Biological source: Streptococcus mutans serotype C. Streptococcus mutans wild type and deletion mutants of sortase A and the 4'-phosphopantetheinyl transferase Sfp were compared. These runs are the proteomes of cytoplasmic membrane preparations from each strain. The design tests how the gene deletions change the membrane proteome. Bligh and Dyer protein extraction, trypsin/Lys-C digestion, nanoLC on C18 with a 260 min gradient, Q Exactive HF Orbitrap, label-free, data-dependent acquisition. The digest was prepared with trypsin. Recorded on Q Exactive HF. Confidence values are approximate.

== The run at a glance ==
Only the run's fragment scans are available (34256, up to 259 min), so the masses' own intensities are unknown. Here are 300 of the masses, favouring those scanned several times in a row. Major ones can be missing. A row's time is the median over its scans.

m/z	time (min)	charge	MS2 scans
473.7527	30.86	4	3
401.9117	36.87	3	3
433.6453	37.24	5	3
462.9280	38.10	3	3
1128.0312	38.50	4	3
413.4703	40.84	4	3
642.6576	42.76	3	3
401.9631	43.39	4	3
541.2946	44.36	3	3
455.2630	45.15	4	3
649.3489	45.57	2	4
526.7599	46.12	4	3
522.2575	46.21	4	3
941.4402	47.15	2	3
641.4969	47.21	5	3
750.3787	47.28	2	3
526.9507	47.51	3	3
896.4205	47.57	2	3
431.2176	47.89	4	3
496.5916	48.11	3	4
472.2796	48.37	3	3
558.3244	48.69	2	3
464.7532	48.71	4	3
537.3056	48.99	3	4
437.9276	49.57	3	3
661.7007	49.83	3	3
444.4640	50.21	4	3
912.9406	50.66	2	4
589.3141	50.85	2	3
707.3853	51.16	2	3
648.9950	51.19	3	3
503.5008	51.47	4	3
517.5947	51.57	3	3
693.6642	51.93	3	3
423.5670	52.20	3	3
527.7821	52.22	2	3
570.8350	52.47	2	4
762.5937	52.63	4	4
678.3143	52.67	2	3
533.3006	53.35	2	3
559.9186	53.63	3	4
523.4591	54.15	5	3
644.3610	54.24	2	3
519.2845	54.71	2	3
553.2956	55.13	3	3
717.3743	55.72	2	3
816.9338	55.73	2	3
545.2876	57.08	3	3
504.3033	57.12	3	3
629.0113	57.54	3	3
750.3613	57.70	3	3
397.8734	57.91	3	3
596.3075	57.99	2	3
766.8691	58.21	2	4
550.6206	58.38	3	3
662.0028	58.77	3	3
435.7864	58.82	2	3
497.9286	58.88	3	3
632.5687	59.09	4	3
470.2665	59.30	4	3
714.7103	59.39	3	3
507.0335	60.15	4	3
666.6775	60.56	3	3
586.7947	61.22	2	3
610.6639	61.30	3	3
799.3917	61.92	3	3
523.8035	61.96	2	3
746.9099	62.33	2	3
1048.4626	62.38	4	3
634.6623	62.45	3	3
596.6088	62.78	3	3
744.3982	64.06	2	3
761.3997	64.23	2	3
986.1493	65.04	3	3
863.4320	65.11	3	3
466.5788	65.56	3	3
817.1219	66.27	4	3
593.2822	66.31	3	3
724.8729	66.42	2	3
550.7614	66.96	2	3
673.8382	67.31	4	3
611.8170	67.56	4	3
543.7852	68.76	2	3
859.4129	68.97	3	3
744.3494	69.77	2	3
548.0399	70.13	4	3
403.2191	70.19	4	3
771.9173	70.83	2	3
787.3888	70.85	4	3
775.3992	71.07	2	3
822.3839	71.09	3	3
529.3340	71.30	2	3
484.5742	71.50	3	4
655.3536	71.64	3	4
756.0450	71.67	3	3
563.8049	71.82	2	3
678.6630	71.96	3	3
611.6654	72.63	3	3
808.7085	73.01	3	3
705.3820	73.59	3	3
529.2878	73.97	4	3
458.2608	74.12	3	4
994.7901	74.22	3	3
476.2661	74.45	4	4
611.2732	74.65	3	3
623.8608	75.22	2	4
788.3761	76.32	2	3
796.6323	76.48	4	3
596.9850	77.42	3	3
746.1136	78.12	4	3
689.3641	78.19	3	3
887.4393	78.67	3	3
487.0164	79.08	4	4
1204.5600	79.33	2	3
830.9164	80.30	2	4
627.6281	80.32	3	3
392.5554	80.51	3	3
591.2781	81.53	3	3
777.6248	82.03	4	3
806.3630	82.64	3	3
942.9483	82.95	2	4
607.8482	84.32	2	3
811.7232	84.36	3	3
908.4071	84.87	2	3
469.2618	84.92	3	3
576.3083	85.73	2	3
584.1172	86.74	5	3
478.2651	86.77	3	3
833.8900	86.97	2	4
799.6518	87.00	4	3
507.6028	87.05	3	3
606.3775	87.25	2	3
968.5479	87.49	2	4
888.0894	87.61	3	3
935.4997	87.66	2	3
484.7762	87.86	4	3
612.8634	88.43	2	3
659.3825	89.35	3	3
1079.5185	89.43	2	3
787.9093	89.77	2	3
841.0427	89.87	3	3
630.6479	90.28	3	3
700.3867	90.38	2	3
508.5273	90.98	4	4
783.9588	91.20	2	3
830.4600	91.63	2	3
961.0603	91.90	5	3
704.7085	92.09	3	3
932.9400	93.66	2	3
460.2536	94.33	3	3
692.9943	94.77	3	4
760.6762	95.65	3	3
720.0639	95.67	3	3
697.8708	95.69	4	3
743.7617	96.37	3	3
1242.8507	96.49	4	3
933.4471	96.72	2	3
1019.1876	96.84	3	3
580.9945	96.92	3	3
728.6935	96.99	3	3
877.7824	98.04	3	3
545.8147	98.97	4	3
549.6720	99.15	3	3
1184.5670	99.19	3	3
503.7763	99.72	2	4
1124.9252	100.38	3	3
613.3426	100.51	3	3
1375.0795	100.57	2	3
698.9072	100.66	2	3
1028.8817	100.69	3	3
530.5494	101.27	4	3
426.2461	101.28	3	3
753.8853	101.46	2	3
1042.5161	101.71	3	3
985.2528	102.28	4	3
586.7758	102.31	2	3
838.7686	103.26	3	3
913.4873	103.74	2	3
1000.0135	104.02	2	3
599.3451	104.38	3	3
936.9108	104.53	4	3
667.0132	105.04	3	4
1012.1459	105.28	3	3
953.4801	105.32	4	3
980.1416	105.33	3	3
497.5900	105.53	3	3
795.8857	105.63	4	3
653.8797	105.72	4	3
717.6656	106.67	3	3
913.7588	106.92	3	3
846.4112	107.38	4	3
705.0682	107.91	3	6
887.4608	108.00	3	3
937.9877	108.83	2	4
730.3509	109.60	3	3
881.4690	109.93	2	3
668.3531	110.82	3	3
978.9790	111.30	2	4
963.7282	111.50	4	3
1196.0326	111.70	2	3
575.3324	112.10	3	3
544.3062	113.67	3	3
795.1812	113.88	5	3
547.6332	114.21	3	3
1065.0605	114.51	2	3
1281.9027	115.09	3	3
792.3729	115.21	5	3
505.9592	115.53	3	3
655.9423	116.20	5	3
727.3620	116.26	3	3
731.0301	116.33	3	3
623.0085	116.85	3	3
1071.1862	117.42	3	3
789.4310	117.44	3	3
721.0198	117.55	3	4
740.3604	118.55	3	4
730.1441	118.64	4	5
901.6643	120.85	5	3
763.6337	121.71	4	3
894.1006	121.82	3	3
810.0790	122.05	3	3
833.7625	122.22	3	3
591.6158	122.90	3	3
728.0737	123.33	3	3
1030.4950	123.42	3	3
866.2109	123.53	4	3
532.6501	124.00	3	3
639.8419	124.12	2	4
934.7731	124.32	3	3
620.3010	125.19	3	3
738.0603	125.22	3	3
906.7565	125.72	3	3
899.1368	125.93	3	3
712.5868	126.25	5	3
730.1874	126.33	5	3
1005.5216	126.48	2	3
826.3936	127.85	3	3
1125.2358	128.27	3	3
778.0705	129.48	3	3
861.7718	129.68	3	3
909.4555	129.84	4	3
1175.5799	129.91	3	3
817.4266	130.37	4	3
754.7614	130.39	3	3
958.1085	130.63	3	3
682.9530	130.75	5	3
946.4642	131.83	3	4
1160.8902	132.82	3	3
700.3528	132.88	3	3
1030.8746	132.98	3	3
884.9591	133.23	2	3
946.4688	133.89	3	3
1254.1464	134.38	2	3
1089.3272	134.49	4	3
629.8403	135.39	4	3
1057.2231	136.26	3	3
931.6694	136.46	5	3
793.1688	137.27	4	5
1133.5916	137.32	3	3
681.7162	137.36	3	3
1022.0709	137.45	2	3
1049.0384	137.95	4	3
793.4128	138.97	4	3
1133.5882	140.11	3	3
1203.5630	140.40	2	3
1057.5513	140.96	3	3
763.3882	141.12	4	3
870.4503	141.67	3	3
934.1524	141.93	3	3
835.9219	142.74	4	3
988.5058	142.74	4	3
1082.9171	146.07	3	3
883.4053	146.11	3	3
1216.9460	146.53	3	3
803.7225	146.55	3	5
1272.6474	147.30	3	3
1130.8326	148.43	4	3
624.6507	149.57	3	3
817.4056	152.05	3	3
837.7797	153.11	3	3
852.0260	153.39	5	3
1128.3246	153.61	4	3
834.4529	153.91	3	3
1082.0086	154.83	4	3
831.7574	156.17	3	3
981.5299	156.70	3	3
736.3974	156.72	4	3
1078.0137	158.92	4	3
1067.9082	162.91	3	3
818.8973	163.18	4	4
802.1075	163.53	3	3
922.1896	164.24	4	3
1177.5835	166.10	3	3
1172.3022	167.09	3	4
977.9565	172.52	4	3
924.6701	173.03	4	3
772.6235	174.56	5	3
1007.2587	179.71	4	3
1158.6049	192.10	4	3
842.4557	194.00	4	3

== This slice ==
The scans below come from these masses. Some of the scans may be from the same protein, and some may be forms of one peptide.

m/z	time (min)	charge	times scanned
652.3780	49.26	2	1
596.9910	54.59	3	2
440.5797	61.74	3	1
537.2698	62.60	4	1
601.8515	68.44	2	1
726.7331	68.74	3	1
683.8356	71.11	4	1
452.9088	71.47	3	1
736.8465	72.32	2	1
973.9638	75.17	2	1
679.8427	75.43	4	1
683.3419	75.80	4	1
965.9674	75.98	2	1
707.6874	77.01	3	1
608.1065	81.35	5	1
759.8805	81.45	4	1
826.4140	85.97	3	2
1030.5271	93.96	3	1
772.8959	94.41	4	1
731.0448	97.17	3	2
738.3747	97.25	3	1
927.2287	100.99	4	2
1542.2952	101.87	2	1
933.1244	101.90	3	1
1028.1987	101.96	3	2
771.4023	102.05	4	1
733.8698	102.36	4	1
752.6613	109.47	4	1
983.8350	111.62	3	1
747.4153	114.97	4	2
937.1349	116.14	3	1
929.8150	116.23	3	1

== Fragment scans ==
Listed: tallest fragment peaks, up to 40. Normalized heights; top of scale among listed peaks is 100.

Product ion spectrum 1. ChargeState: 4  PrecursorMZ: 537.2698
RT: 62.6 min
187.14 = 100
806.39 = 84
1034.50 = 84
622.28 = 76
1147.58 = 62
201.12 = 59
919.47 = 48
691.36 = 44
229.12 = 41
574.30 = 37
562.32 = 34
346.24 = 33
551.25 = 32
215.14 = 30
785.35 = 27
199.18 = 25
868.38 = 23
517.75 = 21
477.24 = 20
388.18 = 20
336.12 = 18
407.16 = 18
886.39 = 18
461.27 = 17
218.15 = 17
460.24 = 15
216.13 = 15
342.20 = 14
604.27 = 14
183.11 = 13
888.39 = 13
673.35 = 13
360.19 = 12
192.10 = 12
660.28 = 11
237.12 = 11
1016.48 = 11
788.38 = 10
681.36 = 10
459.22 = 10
Peak labels:
- 218.15: y2
- 346.24: y3
- 461.27: y4
- 562.32: y5
- 691.36: y6
- 806.39: y7
- 919.47: y8
- 460.24: y8++
- 1034.50: y9
- 517.75: y9++
- 1147.58: y10
- 574.30: y10++
- 681.36: y12++
- 216.13: b2
- 388.18: b4
- 551.25: b5
- 622.28: b6
- 785.35: b7
- 886.39: b8
- 201.12: y2-NH3
- 673.35: y6-H2O
- 788.38: y7-H2O
- 1016.48: y9-H2O
- 604.27: b6-H2O
- 868.38: b8-H2O
- 187.14: int(TI-CO)
- 215.14: int(TI)
- 229.12: int(LD)
- 336.12: int(GDY)
- 407.16: int(GDYA)
Peptide call: SKGDYAYTILDLDETDKAK
Chance of being right: 0.99

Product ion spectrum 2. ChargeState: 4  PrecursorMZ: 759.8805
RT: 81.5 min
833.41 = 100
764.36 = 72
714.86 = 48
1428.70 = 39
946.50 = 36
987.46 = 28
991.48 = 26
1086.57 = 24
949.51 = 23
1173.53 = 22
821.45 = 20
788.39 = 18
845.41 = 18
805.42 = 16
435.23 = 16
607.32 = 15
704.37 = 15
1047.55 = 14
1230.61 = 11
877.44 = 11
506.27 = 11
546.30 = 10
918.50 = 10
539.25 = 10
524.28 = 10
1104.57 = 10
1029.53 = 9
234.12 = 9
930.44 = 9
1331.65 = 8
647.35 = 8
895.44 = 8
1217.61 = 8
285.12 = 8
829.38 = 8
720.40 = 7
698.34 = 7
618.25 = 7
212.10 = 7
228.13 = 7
Peak labels:
- 435.23: y3
- 506.27: y4
- 607.32: y5
- 720.40: y6
- 821.45: y7
- 949.51: y8
- 1086.57: y9
- 1217.61: y10
- 1331.65: y11
- 1428.70: y12
- 714.86: y12++
- 788.39: y13++
- 845.41: y14++
- 546.30: b4
- 647.35: b5
- 704.37: b6
- 833.41: b7
- 946.50: b8
- 1047.55: b9
- 524.28: b9++
- 1029.53: b9-H2O
- 1230.61: b11-H2O
- 805.42: a7
- 918.50: a8
- 212.10: int(PN)
Peptide call: RFIETGEITNSVNFPNMHQTLTAPYR
Chance of being right: 0.99
Probable co-eluting peptide: KGTGPGAEMTGWLNLPQNYDK/3 at m/z 759.70, with y4 539.25, b8 698.34, y6 764.36, b9 829.38, y7 877.44, b10 930.44, b11 987.46, y8 991.48, y9 1104.57, b12 1173.53

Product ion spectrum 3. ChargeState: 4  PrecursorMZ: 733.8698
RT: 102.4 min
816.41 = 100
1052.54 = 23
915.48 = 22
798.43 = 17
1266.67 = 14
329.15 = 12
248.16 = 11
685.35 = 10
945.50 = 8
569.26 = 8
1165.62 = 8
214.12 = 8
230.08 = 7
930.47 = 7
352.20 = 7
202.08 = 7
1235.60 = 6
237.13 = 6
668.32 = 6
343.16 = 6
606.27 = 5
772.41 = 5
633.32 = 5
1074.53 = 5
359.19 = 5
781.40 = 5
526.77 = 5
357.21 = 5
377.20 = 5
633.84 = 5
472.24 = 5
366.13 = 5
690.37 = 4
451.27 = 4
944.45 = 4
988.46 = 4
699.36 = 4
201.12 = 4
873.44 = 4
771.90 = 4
Peak labels:
- 248.16: y2
- 377.20: y3
- 606.27: y5
- 816.41: y7
- 915.48: y8
- 1052.54: y9
- 526.77: y9++
- 1165.62: y10
- 1266.67: y11
- 633.84: y11++
- 771.90: y13++
- 214.12: b2
- 329.15: b3
- 685.35: b6
- 798.43: b7
- 945.50: b8
- 359.19: y3-H2O
- 668.32: b6-NH3
- 781.40: b7-NH3
- 202.08: int(NS)
- 230.08: int(ND)
- 237.13: int(HV)
- 343.16: int(NDL)
- 352.20: int(TIH)
- 357.21: int(DLK)
- 366.13: int(SDY)
- 451.27: int(TIHV)
- 472.24: int(DLKD)
- 569.26: int(PLNDE)
- 772.41: y13++ isotope
Peptide call: VNDLKDIFENSDYITIHVPLNDETK
Chance of being right: 0.99

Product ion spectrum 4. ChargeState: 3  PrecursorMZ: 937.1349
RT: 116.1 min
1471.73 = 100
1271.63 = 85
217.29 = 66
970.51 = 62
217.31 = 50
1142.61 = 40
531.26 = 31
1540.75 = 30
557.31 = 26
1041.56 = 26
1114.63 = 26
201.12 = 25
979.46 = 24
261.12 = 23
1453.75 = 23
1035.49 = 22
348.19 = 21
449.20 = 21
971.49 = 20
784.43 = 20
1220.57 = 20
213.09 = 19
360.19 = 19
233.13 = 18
Peak labels:
- 557.31: y5
- 784.43: y7
- 970.51: y8
- 1041.56: y9
- 1142.61: y10
- 1271.63: y11
- 1471.73: y13
- 531.26: b5
- 979.46: b9
- 1453.75: y13-H2O
- 201.12: int(SI)
- 213.09: int(DP)
- 233.13: int(PY-CO)
- 261.12: int(PY)
- 360.19: int(PYV)
Peptide call: LGM[+15.9949]NVLGYDPYVSIETAWNISSHVK
Chance of being right: 0.90

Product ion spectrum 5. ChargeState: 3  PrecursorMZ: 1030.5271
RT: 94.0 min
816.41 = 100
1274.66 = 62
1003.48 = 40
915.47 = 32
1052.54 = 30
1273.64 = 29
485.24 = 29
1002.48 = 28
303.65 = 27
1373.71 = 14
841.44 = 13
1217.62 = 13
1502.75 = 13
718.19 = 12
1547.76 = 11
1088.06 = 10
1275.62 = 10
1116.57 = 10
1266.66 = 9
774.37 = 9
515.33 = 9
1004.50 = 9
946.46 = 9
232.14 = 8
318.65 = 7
Peak labels:
- 816.41: y7
- 915.47: y8
- 1052.54: y9
- 1266.66: y11
- 485.24: b4
- 841.44: b7
Peptide call: RVNDLKDIFENSDYITIHVPLNDETK isolated at M+1
Chance of being right: 0.50
Not ruled out: RVNDLKDIFEN[+0.9840]SDYITIHVPLNDETK (0.10); another sequence or form (0.40)
A deamidated peptide is hard to tell from a heavier isotope of the unmodified one.

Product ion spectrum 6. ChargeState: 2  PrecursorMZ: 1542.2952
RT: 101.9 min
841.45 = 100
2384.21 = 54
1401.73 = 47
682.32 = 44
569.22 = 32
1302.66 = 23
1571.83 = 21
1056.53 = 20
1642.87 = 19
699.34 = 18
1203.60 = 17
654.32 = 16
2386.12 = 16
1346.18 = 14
Peak labels:
- 1056.53: y11
- 1203.60: y12
- 1302.66: y13
- 1401.73: y14
- 1571.83: y16
- 1642.87: y17
- 2384.21: y24
- 569.22: b7-NH3
Peptide call: AGAGTNNIPITEATEAGIVVFNTPGANANAVK isolated at M+1
Chance of being right: 0.90

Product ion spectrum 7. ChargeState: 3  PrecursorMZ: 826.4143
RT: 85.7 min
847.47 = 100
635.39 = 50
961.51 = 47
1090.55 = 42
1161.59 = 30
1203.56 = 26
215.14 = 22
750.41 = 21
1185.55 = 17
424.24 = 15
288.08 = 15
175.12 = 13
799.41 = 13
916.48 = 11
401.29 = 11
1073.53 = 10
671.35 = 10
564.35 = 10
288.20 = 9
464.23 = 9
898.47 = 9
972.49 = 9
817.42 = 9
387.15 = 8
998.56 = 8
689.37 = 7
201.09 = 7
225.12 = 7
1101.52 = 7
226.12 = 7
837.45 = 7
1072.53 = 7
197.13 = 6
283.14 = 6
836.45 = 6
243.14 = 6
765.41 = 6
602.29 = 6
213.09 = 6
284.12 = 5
Peak labels:
- 175.12: y1
- 288.20: y2
- 401.29: y3
- 564.35: y4
- 635.39: y5
- 750.41: y6
- 847.47: y7
- 424.24: y7++
- 961.51: y8
- 1090.55: y9
- 1161.59: y10
- 243.14: b2
- 689.37: b6
- 817.42: b7
- 916.48: b8
- 1203.56: b11
- 602.29: b11++
- 1073.53: y9-NH3
- 225.12: b2-H2O
- 671.35: b6-H2O
- 799.41: b7-H2O
- 898.47: b8-H2O
- 1185.55: b11-H2O
- 215.14: a2
- 201.09: int(AE)
- 213.09: int(PD)
- 284.12: int(PDA)
- 288.08: int(DGD)
- 387.15: int(VDGD)
Peptide call: ELGNKFQVDGDLAENPDAYIIR
Chance of being right: 0.99

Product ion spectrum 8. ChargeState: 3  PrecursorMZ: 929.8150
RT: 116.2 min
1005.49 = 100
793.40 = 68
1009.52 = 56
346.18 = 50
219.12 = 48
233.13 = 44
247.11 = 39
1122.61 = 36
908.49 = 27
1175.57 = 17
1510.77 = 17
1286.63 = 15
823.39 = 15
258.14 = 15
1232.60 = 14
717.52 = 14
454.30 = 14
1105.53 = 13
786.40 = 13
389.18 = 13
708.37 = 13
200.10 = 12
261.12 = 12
Peak labels:
- 708.37: y6
- 908.49: y8
- 1009.52: y9
- 1122.61: y10
- 1510.77: y13
- 247.11: b2
- 346.18: b3
- 823.39: b7
- 258.14: y2-NH3
- 219.12: a2
- 200.10: int(AQ)
- 233.13: int(PY-CO)
- 261.12: int(PY)
- 389.18: int(PYQ)
Peptide call: M[+15.9949]VVISNYLINNPYQLTSLNTFAQK
Chance of being right: 0.90

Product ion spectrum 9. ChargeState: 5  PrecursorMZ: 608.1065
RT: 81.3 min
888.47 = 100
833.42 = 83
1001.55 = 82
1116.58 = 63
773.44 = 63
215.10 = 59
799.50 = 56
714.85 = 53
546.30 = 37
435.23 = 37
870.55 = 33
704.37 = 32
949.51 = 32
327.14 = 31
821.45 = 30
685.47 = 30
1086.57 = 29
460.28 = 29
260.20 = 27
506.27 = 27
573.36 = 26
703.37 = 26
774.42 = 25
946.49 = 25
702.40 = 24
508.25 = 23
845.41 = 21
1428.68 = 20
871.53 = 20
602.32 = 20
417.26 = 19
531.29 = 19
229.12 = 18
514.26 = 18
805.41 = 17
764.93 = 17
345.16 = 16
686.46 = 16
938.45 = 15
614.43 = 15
Same neutral mass as scan 2, in a different charge state and at about the same time. Shared peaks include that scan's y3, y4, y7, y8, y9, y12, y12++ and y14++.
Peak labels:
- 435.23: y3
- 506.27: y4
- 821.45: y7
- 949.51: y8
- 1086.57: y9
- 1428.68: y12
- 714.85: y12++
- 845.41: y14++
- 938.45: y16++
- 417.26: b3
- 546.30: b4
- 704.37: b6
- 833.42: b7
- 946.49: b8
- 702.40: y6-H2O
- 703.37: y6-NH3
- 805.41: a7
Peptide call: RFIETGEITNSVNFPNMHQTLTAPYR
Chance of being right: 0.99

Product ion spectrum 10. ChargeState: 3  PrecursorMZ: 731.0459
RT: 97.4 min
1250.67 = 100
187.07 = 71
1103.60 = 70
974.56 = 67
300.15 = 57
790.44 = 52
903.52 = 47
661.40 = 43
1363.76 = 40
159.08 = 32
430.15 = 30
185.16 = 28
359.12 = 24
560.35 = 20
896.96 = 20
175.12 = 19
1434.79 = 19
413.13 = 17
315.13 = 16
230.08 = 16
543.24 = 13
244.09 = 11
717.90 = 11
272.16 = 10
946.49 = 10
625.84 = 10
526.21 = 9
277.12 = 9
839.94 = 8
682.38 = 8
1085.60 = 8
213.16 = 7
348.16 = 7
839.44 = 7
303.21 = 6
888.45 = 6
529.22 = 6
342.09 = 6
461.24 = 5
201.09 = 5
Peak labels:
- 175.12: y1
- 303.21: y2
- 560.35: y5
- 661.40: y6
- 790.44: y7
- 903.52: y8
- 974.56: y9
- 1103.60: y10
- 1250.67: y11
- 625.84: y11++
- 1363.76: y12
- 682.38: y12++
- 1434.79: y13
- 717.90: y13++
- 839.44: y15++
- 896.96: y16++
- 946.49: y17++
- 187.07: b2
- 300.15: b3
- 1085.60: y10-H2O
- 888.45: y16-NH3++
- 159.08: a2
- 272.16: a3
- 185.16: int(LV-CO)
- 201.09: int(EA)
- 213.16: int(LV)
- 230.08: int(DN)
- 244.09: int(NE)
- 277.12: int(FE)
- 315.13: int(NEA)
- 348.16: int(FEA)
- 359.12: int(DNE)
- 430.15: int(DNEA)
- 461.24: int(EALF)
- 839.94: y15++ isotope
Peptide call: GELVDNEALFEALETGTVKR
Chance of being right: 0.99

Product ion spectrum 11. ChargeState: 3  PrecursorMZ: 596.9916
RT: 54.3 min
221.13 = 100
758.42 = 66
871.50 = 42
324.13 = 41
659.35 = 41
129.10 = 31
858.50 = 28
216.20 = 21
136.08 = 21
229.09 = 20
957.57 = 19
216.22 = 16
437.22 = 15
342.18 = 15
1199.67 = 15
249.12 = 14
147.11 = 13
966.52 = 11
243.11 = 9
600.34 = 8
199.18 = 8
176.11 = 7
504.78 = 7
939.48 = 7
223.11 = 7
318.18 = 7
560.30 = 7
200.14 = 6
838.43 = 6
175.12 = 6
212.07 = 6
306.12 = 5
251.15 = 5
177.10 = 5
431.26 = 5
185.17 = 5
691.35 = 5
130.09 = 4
Peak labels:
- 147.11: y1
- 318.18: y3
- 431.26: y4
- 560.30: y5
- 858.50: y8
- 957.57: y9
- 1199.67: y11
- 600.34: y11++
- 249.12: b2
- 129.10: y1-H2O
- 130.09: y1-NH3
- 221.13: a2
- 342.18: int(NNI)
Peptide call: TFNNINQVGLKELGNK
Chance of being right: 0.99

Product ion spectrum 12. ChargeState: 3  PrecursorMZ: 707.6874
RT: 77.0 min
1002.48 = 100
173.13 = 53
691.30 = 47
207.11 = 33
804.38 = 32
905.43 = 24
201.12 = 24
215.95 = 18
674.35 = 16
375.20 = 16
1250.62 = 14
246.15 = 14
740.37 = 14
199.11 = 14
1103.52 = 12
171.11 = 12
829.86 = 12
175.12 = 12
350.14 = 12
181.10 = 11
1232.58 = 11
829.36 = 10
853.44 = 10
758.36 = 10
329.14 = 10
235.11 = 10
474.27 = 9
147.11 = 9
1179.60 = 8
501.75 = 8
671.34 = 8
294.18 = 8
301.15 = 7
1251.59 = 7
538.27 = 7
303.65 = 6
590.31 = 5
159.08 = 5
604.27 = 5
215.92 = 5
Peak labels:
- 175.12: y1
- 246.15: y2
- 375.20: y3
- 604.27: y5
- 691.30: y6
- 804.38: y7
- 905.43: y8
- 1002.48: y9
- 501.75: y9++
- 1103.52: y10
- 1232.58: y11-H2O
- 853.44: b10-NH3
- 159.08: int(TG)
- 171.11: int(TP-CO)
- 173.13: int(IS-CO)
- 181.10: int(TP-H2O)
- 199.11: int(TP)
- 201.12: int(IS)
Peptide call: TITGANGGVVFTPTISNDEAR isolated at M+1
Chance of being right: 0.90

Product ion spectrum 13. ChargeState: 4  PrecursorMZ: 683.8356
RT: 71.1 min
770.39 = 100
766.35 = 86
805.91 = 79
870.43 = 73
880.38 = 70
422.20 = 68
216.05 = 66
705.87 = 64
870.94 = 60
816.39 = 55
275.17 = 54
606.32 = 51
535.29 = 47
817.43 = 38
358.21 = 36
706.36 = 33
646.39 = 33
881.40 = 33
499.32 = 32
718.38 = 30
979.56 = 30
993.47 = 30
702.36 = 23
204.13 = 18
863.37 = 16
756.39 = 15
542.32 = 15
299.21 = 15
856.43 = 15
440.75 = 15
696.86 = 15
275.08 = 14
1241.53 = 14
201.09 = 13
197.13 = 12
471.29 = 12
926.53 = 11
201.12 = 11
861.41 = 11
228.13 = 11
Peak labels:
- 204.13: y2
- 275.17: y3
- 422.20: y4
- 535.29: y5
- 606.32: y6
- 766.35: y7
- 993.47: y9
- 299.21: b3
- 499.32: b5
- 646.39: b6
- 440.75: b8++
- 979.56: b9
- 705.87: b14++
- 770.39: b15++
- 805.91: b16++
- 870.43: b17++
- 358.21: y4-CH4SO
- 542.32: y6-CH4SO
- 816.39: y8-CH4SO
- 863.37: y8-NH3
- 696.86: b14-H2O++
- 861.41: b17-H2O++
- 201.09: int(EA)
- 201.12: int(TV)
- 228.13: int(LN)
- 275.08: int(NC[+57.0215])
Peptide call: KGITVFPHVGGSTEEAELNC[+57.0215]AIM[+15.9949]AGK
Chance of being right: 0.90

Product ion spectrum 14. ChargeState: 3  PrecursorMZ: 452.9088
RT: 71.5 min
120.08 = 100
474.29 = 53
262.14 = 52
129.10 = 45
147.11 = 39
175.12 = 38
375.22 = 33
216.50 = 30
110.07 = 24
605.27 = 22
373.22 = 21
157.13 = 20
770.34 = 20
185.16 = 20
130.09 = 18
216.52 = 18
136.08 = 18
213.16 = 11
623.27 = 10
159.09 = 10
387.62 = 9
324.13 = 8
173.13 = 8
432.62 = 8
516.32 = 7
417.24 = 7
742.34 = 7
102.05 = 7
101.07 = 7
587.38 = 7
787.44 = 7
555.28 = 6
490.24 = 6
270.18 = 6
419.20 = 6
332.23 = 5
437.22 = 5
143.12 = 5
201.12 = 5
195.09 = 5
Peak labels:
- 147.11: y1
- 262.14: y2
- 375.22: y3
- 474.29: y4
- 587.38: y5
- 324.13: b3
- 437.22: b4
- 770.34: b7
- 129.10: y1-H2O
- 130.09: y1-NH3
- 419.20: b4-H2O
- 490.24: b5-H2O
- 605.27: b6-H2O
- 102.05: a1
- 185.16: int(IV-CO)
- 195.09: int(GH)
- 213.16: int(IV)
- 110.07: immonium H
- 120.08: immonium F
Peptide call: EGHLADFIVLDK
Chance of being right: 0.99

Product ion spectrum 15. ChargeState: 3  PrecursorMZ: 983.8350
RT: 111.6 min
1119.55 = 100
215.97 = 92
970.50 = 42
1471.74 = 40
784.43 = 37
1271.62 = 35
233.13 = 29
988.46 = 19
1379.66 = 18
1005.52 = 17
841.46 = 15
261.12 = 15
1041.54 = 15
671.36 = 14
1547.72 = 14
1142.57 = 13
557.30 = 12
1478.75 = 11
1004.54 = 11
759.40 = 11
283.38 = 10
Relative to scan 4, the neutral mass is about 140.10 Da heavier. Shared peaks include scan 4's y5, y7, y8, y9, y11 and y13. Moved by the same mass: scan 4's b5 to 671.36 (b6 here), b9 to 1119.55 (b10 here).
Peak labels:
- 557.30: y5
- 784.43: y7
- 970.50: y8
- 1041.54: y9
- 1142.57: y10
- 1271.62: y11
- 1471.74: y13
- 671.36: b6
- 841.46: b8
- 1004.54: b9
- 1119.55: b10
- 1379.66: b12
- 1478.75: b13
- 233.13: int(PY-CO)
- 261.12: int(PY)
Peptide call: RLGMNVLGYDPYVSIETAWNISSHVK
Chance of being right: 0.90

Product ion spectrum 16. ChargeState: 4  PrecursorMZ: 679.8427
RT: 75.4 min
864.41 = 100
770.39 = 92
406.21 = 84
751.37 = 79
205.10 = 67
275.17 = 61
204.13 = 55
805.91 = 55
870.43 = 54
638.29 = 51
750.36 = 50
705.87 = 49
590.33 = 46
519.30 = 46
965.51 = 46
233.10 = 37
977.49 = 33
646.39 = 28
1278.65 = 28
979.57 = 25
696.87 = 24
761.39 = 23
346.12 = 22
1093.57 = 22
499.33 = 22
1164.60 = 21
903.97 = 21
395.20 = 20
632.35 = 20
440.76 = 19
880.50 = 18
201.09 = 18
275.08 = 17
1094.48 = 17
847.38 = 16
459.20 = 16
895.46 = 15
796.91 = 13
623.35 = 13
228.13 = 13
Against scan 13, the neutral mass is about 15.97 Da lighter. Recurring here: scan 13's b8++, b9, b14++, b15++, b16++, b17++, y2 and y3. Shifted by that mass: that scan's y7 to 750.36, y9 to 977.49.
Peak labels:
- 204.13: y2
- 275.17: y3
- 406.21: y4
- 519.30: y5
- 590.33: y6
- 750.36: y7
- 864.41: y8
- 977.49: y9
- 499.33: b5
- 646.39: b6
- 880.50: b8
- 440.76: b8++
- 979.57: b9
- 705.87: b14++
- 770.39: b15++
- 805.91: b16++
- 870.43: b17++
- 847.38: y8-NH3
- 632.35: b13-H2O++
- 696.87: b14-H2O++
- 761.39: b15-H2O++
- 796.91: b16-H2O++
- 201.09: int(EA)
- 228.13: int(LN)
- 275.08: int(NC[+57.0215])
- 346.12: int(NC[+57.0215]A)
- 459.20: int(LNC[+57.0215]A)
Peptide call: KGITVFPHVGGSTEEAELNC[+57.0215]AIMAGK
Chance of being right: 0.99
Probable co-eluting peptide: TMATIDKNAQTLLNEYGR/3 at m/z 680.35, with b2 233.10, y3 395.20, y5 638.29, y6 751.37, y8 965.51, y9 1093.57, y10 1164.60, y11 1278.65

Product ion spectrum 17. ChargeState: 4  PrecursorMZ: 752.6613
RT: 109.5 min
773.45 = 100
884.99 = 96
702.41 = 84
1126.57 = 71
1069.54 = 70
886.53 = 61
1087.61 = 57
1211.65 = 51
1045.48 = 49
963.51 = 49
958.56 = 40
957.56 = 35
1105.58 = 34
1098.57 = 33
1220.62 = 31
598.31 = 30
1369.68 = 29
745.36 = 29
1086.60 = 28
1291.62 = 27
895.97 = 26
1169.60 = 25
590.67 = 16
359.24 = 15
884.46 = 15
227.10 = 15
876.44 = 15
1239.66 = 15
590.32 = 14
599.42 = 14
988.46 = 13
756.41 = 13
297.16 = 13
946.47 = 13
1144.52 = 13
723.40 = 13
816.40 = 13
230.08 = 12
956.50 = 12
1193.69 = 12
Peak labels:
- 599.42: y5
- 1193.69: y10
- 884.99: y16++
- 590.32: y16+++
- 963.51: b9
- 1126.57: b10
- 1239.66: b11
- 297.16: b3-H2O
- 946.47: b9-NH3
- 1098.57: a10
Peptide call: LSNLIEVTAYIPGIGHNLQEHSVVLIR with a sodium ion in place of a proton (+21.982 Da); the site is not settled
Chance of being right: 0.40
Not ruled out: another sequence or form (0.60)

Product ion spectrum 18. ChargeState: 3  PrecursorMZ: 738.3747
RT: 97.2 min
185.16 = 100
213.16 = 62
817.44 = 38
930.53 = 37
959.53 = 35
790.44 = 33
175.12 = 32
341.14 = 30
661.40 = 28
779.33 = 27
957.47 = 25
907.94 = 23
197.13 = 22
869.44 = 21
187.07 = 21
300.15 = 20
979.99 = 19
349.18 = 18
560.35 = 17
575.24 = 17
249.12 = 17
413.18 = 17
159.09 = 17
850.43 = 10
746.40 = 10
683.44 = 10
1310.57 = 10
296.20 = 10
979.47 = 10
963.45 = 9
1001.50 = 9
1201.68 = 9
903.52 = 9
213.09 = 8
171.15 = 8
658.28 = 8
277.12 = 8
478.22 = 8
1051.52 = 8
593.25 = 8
Against scan 10, this peptide measures about 21.99 Da heavier. Recurring here: scan 10's b2, b3, y1, y5, y6, y7 and y8. Moved by the same mass, divided by the ion's charge: that scan's y15++ to 850.43, y16++ to 907.94, y17++ to 957.47.
Peak labels:
- 175.12: y1
- 560.35: y5
- 661.40: y6
- 790.44: y7
- 903.52: y8
- 850.43: y15++
- 907.94: y16++
- 957.47: y17++
- 187.07: b2
- 300.15: b3
- 779.33: b7
- 963.45: b9
- 1310.57: b12
Peptide call: GELVDNEALFEALETGTVKR, carrying a sodium ion in place of a proton (+21.982 Da) at an undetermined site
Chance of being right: 0.90

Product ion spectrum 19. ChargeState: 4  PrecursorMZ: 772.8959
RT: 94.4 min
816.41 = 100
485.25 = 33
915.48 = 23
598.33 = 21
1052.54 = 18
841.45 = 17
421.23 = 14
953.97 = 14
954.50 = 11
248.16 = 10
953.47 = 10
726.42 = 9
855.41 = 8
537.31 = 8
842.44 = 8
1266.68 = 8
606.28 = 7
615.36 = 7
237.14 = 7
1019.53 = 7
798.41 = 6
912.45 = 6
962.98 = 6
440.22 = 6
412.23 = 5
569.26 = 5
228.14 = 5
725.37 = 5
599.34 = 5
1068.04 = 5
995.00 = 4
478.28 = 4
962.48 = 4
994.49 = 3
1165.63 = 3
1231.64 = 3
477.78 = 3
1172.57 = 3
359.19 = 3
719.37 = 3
Compared with scan 3, this peptide measures about 156.10 Da heavier. Shared peaks include scan 3's y2, y5, y7, y8, y9, y10 and y11. Moved by the same mass: that scan's b3 to 485.25 (b4 here), b6 to 841.45 (b7 here).
Peak labels:
- 248.16: y2
- 606.28: y5
- 719.37: y6
- 816.41: y7
- 915.48: y8
- 1052.54: y9
- 1165.63: y10
- 1266.68: y11
- 994.49: y17++
- 1068.04: y18++
- 485.25: b4
- 598.33: b5
- 726.42: b6
- 841.45: b7
- 421.23: b7++
- 477.78: b8++
- 855.41: b14++
- 962.48: b16++
- 725.37: b18+++
- 359.19: y3-H2O
- 798.41: y7-H2O
- 412.23: b7-H2O++
- 953.47: b16-H2O++
- 953.97: b16-NH3++
- 228.14: int(LN)
- 237.14: int(HV)
- 440.22: int(PLND)
- 962.98: b16++ isotope
Peptide call: RVNDLKDIFENSDYITIHVPLNDETK
Chance of being right: 0.99

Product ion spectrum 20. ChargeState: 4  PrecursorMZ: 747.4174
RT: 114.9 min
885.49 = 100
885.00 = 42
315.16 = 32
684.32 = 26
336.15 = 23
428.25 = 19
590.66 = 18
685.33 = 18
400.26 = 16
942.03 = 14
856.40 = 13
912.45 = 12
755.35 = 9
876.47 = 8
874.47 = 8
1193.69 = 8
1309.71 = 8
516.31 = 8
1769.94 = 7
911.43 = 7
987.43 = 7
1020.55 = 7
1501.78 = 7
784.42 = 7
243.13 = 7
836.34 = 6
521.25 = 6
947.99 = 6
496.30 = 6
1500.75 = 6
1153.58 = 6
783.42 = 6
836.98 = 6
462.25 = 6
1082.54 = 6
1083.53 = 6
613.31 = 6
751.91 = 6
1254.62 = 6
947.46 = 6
Peak labels:
- 1193.69: y10
- 751.91: y13++
- 1769.94: y16
- 885.49: y16++
- 590.66: y16+++
- 942.03: y17++
- 315.16: b3
- 428.25: b4
- 876.47: y16-H2O++
- 400.26: a4
- 243.13: int(IE)
- 336.15: int(TAY)
- 462.25: int(PGIGH)
Peptide call: LSNLIEVTAYIPGIGHN[+0.9840]LQEHSVVLIR
Chance of being right: 0.50
Not ruled out: another sequence or form (0.50)

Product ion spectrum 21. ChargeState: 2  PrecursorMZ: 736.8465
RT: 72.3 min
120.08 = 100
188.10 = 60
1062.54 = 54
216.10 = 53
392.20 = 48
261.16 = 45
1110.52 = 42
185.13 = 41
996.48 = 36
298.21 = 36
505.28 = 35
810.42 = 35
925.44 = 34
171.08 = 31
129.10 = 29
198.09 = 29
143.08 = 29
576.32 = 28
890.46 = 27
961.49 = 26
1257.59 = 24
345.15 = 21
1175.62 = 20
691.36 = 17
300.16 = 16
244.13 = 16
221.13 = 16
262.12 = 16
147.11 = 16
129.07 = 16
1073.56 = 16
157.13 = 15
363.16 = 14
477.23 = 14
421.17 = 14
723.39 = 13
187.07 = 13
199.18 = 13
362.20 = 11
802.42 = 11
Peak labels:
- 147.11: y1
- 261.16: y2
- 392.20: y3
- 505.28: y4
- 576.32: y5
- 723.39: y6
- 810.42: y7
- 925.44: y8
- 996.48: y9
- 1110.52: y10
- 1257.59: y11
- 216.10: b2
- 363.16: b3
- 129.10: y1-H2O
- 244.13: y2-NH3
- 198.09: b2-H2O
- 345.15: b3-H2O
- 188.10: a2
- 187.07: int(AD)
- 262.12: int(FN)
- 421.17: int(ADSF)
- 120.08: immonium F
Peptide call: NTFNADSFALMNK
Chance of being right: 0.99
Probable co-eluting peptide: LAIITAAQTLDNTK/2 at m/z 736.92, with b2 185.13, b3 298.21, y3 362.20, y4 477.23, y6 691.36, y8 890.46, y9 961.49, y10 1062.54, y11 1175.62

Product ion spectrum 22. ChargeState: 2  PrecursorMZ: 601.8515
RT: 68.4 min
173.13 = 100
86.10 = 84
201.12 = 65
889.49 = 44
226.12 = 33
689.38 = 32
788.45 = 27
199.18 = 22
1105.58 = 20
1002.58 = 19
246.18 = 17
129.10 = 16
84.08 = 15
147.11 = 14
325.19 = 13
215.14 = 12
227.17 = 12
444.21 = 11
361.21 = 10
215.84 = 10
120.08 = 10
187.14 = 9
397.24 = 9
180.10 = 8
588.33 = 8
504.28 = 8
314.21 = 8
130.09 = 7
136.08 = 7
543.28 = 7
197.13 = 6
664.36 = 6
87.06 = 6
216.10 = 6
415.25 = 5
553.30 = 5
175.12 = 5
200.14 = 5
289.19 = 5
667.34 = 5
Peak labels:
- 147.11: y1
- 246.18: y2
- 361.21: y3
- 588.33: y5
- 689.38: y6
- 788.45: y7
- 889.49: y8
- 1002.58: y9
- 201.12: b2
- 314.21: b3
- 415.25: b4
- 129.10: y1-H2O
- 130.09: y1-NH3
- 397.24: b4-H2O
- 173.13: a2
- 187.14: int(LT-CO)
- 197.13: int(LT-H2O)
- 199.18: int(LL-CO)
- 215.14: int(LT)
- 216.10: int(TN)
- 227.17: int(LL)
- 444.21: int(TNID)
- 84.08: immonium K-NH3
- 86.10: immonium L/I
- 87.06: immonium N
Peptide call: SLLTVTNIDVK
Chance of being right: 0.99

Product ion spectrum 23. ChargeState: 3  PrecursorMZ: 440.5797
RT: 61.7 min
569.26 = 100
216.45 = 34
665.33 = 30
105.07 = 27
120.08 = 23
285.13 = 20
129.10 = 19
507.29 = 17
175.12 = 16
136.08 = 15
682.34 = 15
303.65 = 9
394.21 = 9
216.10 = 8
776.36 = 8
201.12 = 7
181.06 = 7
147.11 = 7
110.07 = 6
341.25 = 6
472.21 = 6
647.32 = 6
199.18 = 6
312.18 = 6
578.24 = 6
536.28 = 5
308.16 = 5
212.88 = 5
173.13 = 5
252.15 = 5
Peak labels:
- 175.12: y1
- 312.18: y2
- 472.21: y3
- 569.26: y4
- 285.13: y4++
- 682.34: y5
- 308.16: b3-NH3
- 394.21: b4-H2O
- 507.29: b5-H2O
- 173.13: int(LS-CO)
- 201.12: int(LS)
- 110.07: immonium H
Peptide call: NPLSIIIPC[+57.0215]HR
Chance of being right: 0.99

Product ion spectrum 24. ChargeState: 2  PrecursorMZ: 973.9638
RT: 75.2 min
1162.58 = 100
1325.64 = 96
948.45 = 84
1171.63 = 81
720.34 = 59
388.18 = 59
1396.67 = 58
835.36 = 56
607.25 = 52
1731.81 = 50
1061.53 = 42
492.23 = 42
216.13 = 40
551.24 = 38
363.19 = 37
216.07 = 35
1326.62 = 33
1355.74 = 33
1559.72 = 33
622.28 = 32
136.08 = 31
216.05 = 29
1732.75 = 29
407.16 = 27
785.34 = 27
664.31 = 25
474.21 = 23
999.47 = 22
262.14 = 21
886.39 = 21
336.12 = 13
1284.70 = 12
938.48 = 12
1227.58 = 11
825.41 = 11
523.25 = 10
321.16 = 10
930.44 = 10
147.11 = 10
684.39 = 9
Against scan 1, this peptide measures about 199.14 Da lighter. Recurring here: scan 1's b2, b4, b5, b6, b7 and b8. Moved by the same mass: scan 1's y3 to 147.11 (y1 here), y4 to 262.14 (y2 here), y5 to 363.19 (y3 here), y6 to 492.23 (y4 here), y7 to 607.25 (y5 here).
Peak labels:
- 147.11: y1
- 262.14: y2
- 363.19: y3
- 492.23: y4
- 607.25: y5
- 720.34: y6
- 835.36: y7
- 948.45: y8
- 1061.53: y9
- 1162.58: y10
- 1325.64: y11
- 1396.67: y12
- 1559.72: y13
- 1731.81: y15
- 930.44: y16++
- 216.13: b2
- 388.18: b4
- 551.24: b5
- 622.28: b6
- 785.34: b7
- 886.39: b8
- 999.47: b9
- 1227.58: b11
- 474.21: y4-H2O
- 523.25: a5
- 336.12: int(GDY)
- 407.16: int(GDYA)
- 136.08: immonium Y
Peptide call: SKGDYAYTILDLDETDK
Chance of being right: 0.99

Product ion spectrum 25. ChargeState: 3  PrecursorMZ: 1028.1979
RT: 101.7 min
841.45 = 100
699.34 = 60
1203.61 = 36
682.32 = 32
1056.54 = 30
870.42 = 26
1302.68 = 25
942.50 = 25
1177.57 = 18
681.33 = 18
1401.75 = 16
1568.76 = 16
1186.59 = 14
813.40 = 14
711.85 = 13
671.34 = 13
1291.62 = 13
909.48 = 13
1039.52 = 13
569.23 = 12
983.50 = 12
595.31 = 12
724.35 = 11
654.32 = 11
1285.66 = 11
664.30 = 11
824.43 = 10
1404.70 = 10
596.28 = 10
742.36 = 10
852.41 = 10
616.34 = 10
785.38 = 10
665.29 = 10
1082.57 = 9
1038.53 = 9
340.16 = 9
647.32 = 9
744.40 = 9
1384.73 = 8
Peak labels:
- 616.34: y6
- 744.40: y8
- 841.45: y9
- 942.50: y10
- 1056.54: y11
- 1203.61: y12
- 1302.68: y13
- 1401.75: y14
- 699.34: b8
- 909.48: b10
- 1568.76: b17
- 824.43: y9-NH3
- 1038.53: y11-H2O
- 1039.52: y11-NH3
- 1186.59: y12-NH3
- 1285.66: y13-NH3
- 340.16: b5-H2O
- 569.23: b7-NH3
- 681.33: b8-H2O
- 682.32: b8-NH3
- 671.34: a8
Peptide call: AGAGTNNIPITEATEAGIVVFNTPGANANAVK
Chance of being right: 0.90

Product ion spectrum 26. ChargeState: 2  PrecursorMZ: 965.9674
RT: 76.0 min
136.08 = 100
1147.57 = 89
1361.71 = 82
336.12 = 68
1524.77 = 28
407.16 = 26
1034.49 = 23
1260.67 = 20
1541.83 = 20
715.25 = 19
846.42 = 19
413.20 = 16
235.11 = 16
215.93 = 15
Against scan 1, this peptide measures about 215.13 Da lighter. Recurring here: that scan's y9 and y10. Moved by the same mass: that scan's b5 to 336.12 (b3 here), b6 to 407.16 (b4 here).
Peak labels:
- 1034.49: y9
- 1147.57: y10
- 1260.67: y11
- 1361.71: y12
- 1524.77: y13
- 336.12: b3
- 407.16: b4
- 136.08: immonium Y
Peptide call: GDYAYTILDLDETDKAK
Chance of being right: 0.90

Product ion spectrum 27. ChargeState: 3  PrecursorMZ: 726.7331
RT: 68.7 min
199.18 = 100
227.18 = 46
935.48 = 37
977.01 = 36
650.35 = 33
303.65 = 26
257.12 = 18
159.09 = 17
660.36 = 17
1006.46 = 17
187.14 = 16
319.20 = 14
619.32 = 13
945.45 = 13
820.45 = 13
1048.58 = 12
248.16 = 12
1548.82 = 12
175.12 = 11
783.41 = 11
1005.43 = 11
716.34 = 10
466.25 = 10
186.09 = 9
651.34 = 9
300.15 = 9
Peak labels:
- 248.16: y2
- 319.20: y3
- 650.35: y6
- 820.45: y8
- 935.48: y9
- 1048.58: y10
- 1548.82: y14
- 651.34: y18+++
- 227.18: b2
- 199.18: a2
- 186.09: int(AN)
- 257.12: int(ANA)
Peptide call: IIANAFKDEKIDAVMTVATK
Chance of being right: 0.90

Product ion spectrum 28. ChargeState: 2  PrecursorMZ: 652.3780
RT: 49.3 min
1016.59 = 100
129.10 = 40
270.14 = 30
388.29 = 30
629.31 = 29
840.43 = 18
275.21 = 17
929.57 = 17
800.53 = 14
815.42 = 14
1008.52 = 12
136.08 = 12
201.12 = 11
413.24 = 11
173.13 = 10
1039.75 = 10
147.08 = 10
Peak labels:
- 275.21: y2
- 388.29: y3
- 800.53: y7
- 929.57: y8
- 1016.59: y9
- 129.10: y1-H2O
- 270.14: b3-H2O
- 147.08: a2
- 173.13: int(SI-CO)
- 201.12: int(SI)
- 413.24: int(DIAI)
Peptide call: SSISEDIAIIKK
Chance of being right: 0.90

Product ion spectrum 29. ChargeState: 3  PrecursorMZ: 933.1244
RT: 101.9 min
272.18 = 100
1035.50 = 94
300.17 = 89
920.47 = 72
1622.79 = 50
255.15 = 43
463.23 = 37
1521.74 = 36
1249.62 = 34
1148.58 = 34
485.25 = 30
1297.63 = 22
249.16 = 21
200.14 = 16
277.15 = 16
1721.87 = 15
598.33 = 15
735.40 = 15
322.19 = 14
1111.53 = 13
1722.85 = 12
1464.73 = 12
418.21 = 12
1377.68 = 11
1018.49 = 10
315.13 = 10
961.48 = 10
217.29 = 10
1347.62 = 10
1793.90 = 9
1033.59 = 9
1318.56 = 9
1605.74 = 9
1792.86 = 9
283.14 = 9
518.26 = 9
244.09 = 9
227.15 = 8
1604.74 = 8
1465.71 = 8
Peak labels: none
Peptide call: no confident match

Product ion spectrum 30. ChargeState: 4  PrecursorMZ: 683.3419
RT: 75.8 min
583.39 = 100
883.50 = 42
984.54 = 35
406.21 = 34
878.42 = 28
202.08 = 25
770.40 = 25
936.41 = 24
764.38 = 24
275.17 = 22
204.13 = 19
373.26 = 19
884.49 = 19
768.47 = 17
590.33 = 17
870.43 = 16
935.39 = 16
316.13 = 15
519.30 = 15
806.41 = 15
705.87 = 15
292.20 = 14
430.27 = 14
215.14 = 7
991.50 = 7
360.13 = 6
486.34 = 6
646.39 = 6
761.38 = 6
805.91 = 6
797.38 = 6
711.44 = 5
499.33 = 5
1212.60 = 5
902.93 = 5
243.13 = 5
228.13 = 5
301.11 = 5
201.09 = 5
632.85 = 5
Compared with scan 16, this peptide measures about 14.00 Da heavier. Shared peaks include that scan's b15++, b16++, b17++, y2, y3, y4, y5 and y6. Moved by the same mass: that scan's y8 to 878.42, y9 to 991.50.
Peak labels:
- 204.13: y2
- 275.17: y3
- 406.21: y4
- 519.30: y5
- 590.33: y6
- 764.38: y7
- 878.42: y8
- 991.50: y9
- 499.33: b5
- 646.39: b6
- 705.87: b14++
- 770.40: b15++
- 805.91: b16++
- 870.43: b17++
- 761.38: b15-H2O++
- 202.08: int(GGS)
- 360.13: int(NC[+71.0371]A)
Peptide call: KGITVFPHVGGSTEEAELNC[+71.0371]AIMAGK
Chance of being right: 0.90

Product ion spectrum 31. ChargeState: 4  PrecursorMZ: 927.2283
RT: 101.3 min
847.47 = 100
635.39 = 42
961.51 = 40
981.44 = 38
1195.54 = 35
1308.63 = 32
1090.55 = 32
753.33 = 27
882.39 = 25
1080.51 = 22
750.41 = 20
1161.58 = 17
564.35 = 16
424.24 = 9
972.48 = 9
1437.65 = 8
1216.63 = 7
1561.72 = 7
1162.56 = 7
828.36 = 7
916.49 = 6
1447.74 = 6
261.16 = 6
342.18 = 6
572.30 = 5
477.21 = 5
Compared with scan 7, the neutral mass is about 1228.66 Da heavier. Shared peaks include that scan's y4, y5, y6, y7, y7++, y8, y9 and y10. Shifted by that mass, divided by the ion's charge: scan 7's b11++ to 1216.63 (b22++ here).
Peak labels:
- 564.35: y4
- 635.39: y5
- 750.41: y6
- 847.47: y7
- 424.24: y7++
- 961.51: y8
- 1090.55: y9
- 1161.58: y10
- 1561.72: y14
- 477.21: b4
- 1216.63: b22++
- 342.18: int(NNI)
Peptide call: TFNNINQVGLKELGNKFQVDGDLAENPDAYIIR
Chance of being right: 0.90

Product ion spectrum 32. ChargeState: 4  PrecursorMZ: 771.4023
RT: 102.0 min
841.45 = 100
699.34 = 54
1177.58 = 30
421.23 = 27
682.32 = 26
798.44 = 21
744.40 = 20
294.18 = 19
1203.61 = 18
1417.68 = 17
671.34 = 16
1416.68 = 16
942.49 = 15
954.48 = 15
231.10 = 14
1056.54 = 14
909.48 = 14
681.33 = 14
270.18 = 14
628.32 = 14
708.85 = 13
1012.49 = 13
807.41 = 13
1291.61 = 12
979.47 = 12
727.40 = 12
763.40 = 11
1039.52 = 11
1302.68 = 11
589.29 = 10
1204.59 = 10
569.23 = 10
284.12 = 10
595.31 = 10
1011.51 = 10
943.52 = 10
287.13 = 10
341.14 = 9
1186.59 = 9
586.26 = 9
Same neutral mass as scan 25, at another charge and at about the same time. Shared peaks include that scan's b8, b10, y8, y9, y10, y11, y12 and y13.
Peak labels:
- 744.40: y8
- 841.45: y9
- 421.23: y9++
- 942.49: y10
- 1056.54: y11
- 1203.61: y12
- 1302.68: y13
- 586.26: b7
- 699.34: b8
- 909.48: b10
- 1039.52: y11-NH3
- 1186.59: y12-NH3
- 569.23: b7-NH3
- 681.33: b8-H2O
- 682.32: b8-NH3
- 231.10: int(TE)
- 270.18: int(GIV)
- 287.13: int(GAGT)
Peptide call: AGAGTNNIPITEATEAGIVVFNTPGANANAVK
Chance of being right: 0.90

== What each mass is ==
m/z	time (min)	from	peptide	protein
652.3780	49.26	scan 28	SSISEDIAIIKK	purR
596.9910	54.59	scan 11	TFNNINQVGLKELGNK	D-3-phosphoglycerate dehydrogenase (A0AAX1K2S6)
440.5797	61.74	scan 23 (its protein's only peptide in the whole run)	NPLSIIIPC[+57.0215]HR	Methylated-DNA--protein-cysteine methyltransferase (A0AAX1K6Z8) (rests on one peptide)
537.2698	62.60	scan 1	SKGDYAYTILDLDETDKAK	D-3-phosphoglycerate dehydrogenase (A0AAX1K2S6)
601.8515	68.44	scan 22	SLLTVTNIDVK	purR
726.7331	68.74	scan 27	IIANAFKDEKIDAVMTVATK	purR
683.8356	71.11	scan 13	KGITVFPHVGGSTEEAELNC[+57.0215]AIM[+15.9949]AGK	D-3-phosphoglycerate dehydrogenase (A0AAX1K2S6)
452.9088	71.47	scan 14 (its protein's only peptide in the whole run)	EGHLADFIVLDK	nagA (rests on one peptide)
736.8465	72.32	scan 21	NTFNADSFALMNK	D-3-phosphoglycerate dehydrogenase (A0AAX1K2S6)
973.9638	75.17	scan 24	SKGDYAYTILDLDETDK	D-3-phosphoglycerate dehydrogenase (A0AAX1K2S6)
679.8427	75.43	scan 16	KGITVFPHVGGSTEEAELNC[+57.0215]AIMAGK	D-3-phosphoglycerate dehydrogenase (A0AAX1K2S6)
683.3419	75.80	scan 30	KGITVFPHVGGSTEEAELNC[+71.0371]AIMAGK	D-3-phosphoglycerate dehydrogenase (A0AAX1K2S6)
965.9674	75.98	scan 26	GDYAYTILDLDETDKAK	D-3-phosphoglycerate dehydrogenase (A0AAX1K2S6)
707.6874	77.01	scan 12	TITGANGGVVFTPTISNDEAR isolated at M+1	a variant or close relative of purR
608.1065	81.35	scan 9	RFIETGEITNSVNFPNMHQTLTAPYR	D-3-phosphoglycerate dehydrogenase (A0AAX1K2S6)
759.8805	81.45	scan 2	RFIETGEITNSVNFPNMHQTLTAPYR	D-3-phosphoglycerate dehydrogenase (A0AAX1K2S6)
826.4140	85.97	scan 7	ELGNKFQVDGDLAENPDAYIIR	D-3-phosphoglycerate dehydrogenase (A0AAX1K2S6)
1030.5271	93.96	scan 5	RVNDLKDIFENSDYITIHVPLNDETK isolated at M+1 (only a guess)	D-3-phosphoglycerate dehydrogenase (A0AAX1K2S6), if the peptide is right
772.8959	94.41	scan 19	RVNDLKDIFENSDYITIHVPLNDETK	D-3-phosphoglycerate dehydrogenase (A0AAX1K2S6)
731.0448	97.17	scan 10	GELVDNEALFEALETGTVKR	D-3-phosphoglycerate dehydrogenase (A0AAX1K2S6)
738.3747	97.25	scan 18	GELVDNEALFEALETGTVKR with a sodium ion in place of a proton (+21.982 Da); the site is not settled	D-3-phosphoglycerate dehydrogenase (A0AAX1K2S6)
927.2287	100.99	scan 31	TFNNINQVGLKELGNKFQVDGDLAENPDAYIIR	D-3-phosphoglycerate dehydrogenase (A0AAX1K2S6)
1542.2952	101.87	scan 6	AGAGTNNIPITEATEAGIVVFNTPGANANAVK isolated at M+1	D-3-phosphoglycerate dehydrogenase (A0AAX1K2S6)
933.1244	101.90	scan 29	no label	-
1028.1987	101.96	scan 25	AGAGTNNIPITEATEAGIVVFNTPGANANAVK	D-3-phosphoglycerate dehydrogenase (A0AAX1K2S6)
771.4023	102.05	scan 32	AGAGTNNIPITEATEAGIVVFNTPGANANAVK	D-3-phosphoglycerate dehydrogenase (A0AAX1K2S6)
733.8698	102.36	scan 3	VNDLKDIFENSDYITIHVPLNDETK	D-3-phosphoglycerate dehydrogenase (A0AAX1K2S6)
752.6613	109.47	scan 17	LSNLIEVTAYIPGIGHNLQEHSVVLIR with a sodium ion in place of a proton (+21.982 Da) (unlocalised) (only a guess)	rpsL, if the peptide is right
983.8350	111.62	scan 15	RLGMNVLGYDPYVSIETAWNISSHVK	D-3-phosphoglycerate dehydrogenase (A0AAX1K2S6)
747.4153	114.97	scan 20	LSNLIEVTAYIPGIGHN[+0.9840]LQEHSVVLIR (uncertain)	rpsL, if the peptide is right
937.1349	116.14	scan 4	LGM[+15.9949]NVLGYDPYVSIETAWNISSHVK	D-3-phosphoglycerate dehydrogenase (A0AAX1K2S6)
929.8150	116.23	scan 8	M[+15.9949]VVISNYLINNPYQLTSLNTFAQK	purR

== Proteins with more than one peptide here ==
- Scans 1, 2, 3, 4, 6, 7, 9, 10, 11, 13, 15, 16, 18, 19, 21, 24, 25, 26, 30, 31 and 32: 15 peptides of D-3-phosphoglycerate dehydrogenase (IGS65_000500, A0AAX1K2S6). These scans cover residues 7-39, 58-89, 157-221, 231-250, 264-289, 293-318 and 351-369 of its 393 residues. Scan 5 may belong here too.
- Scans 8, 12, 22, 27 and 28: 5 peptides of Pur operon repressor (purR, A0AAX1K0C5) or of its close relatives.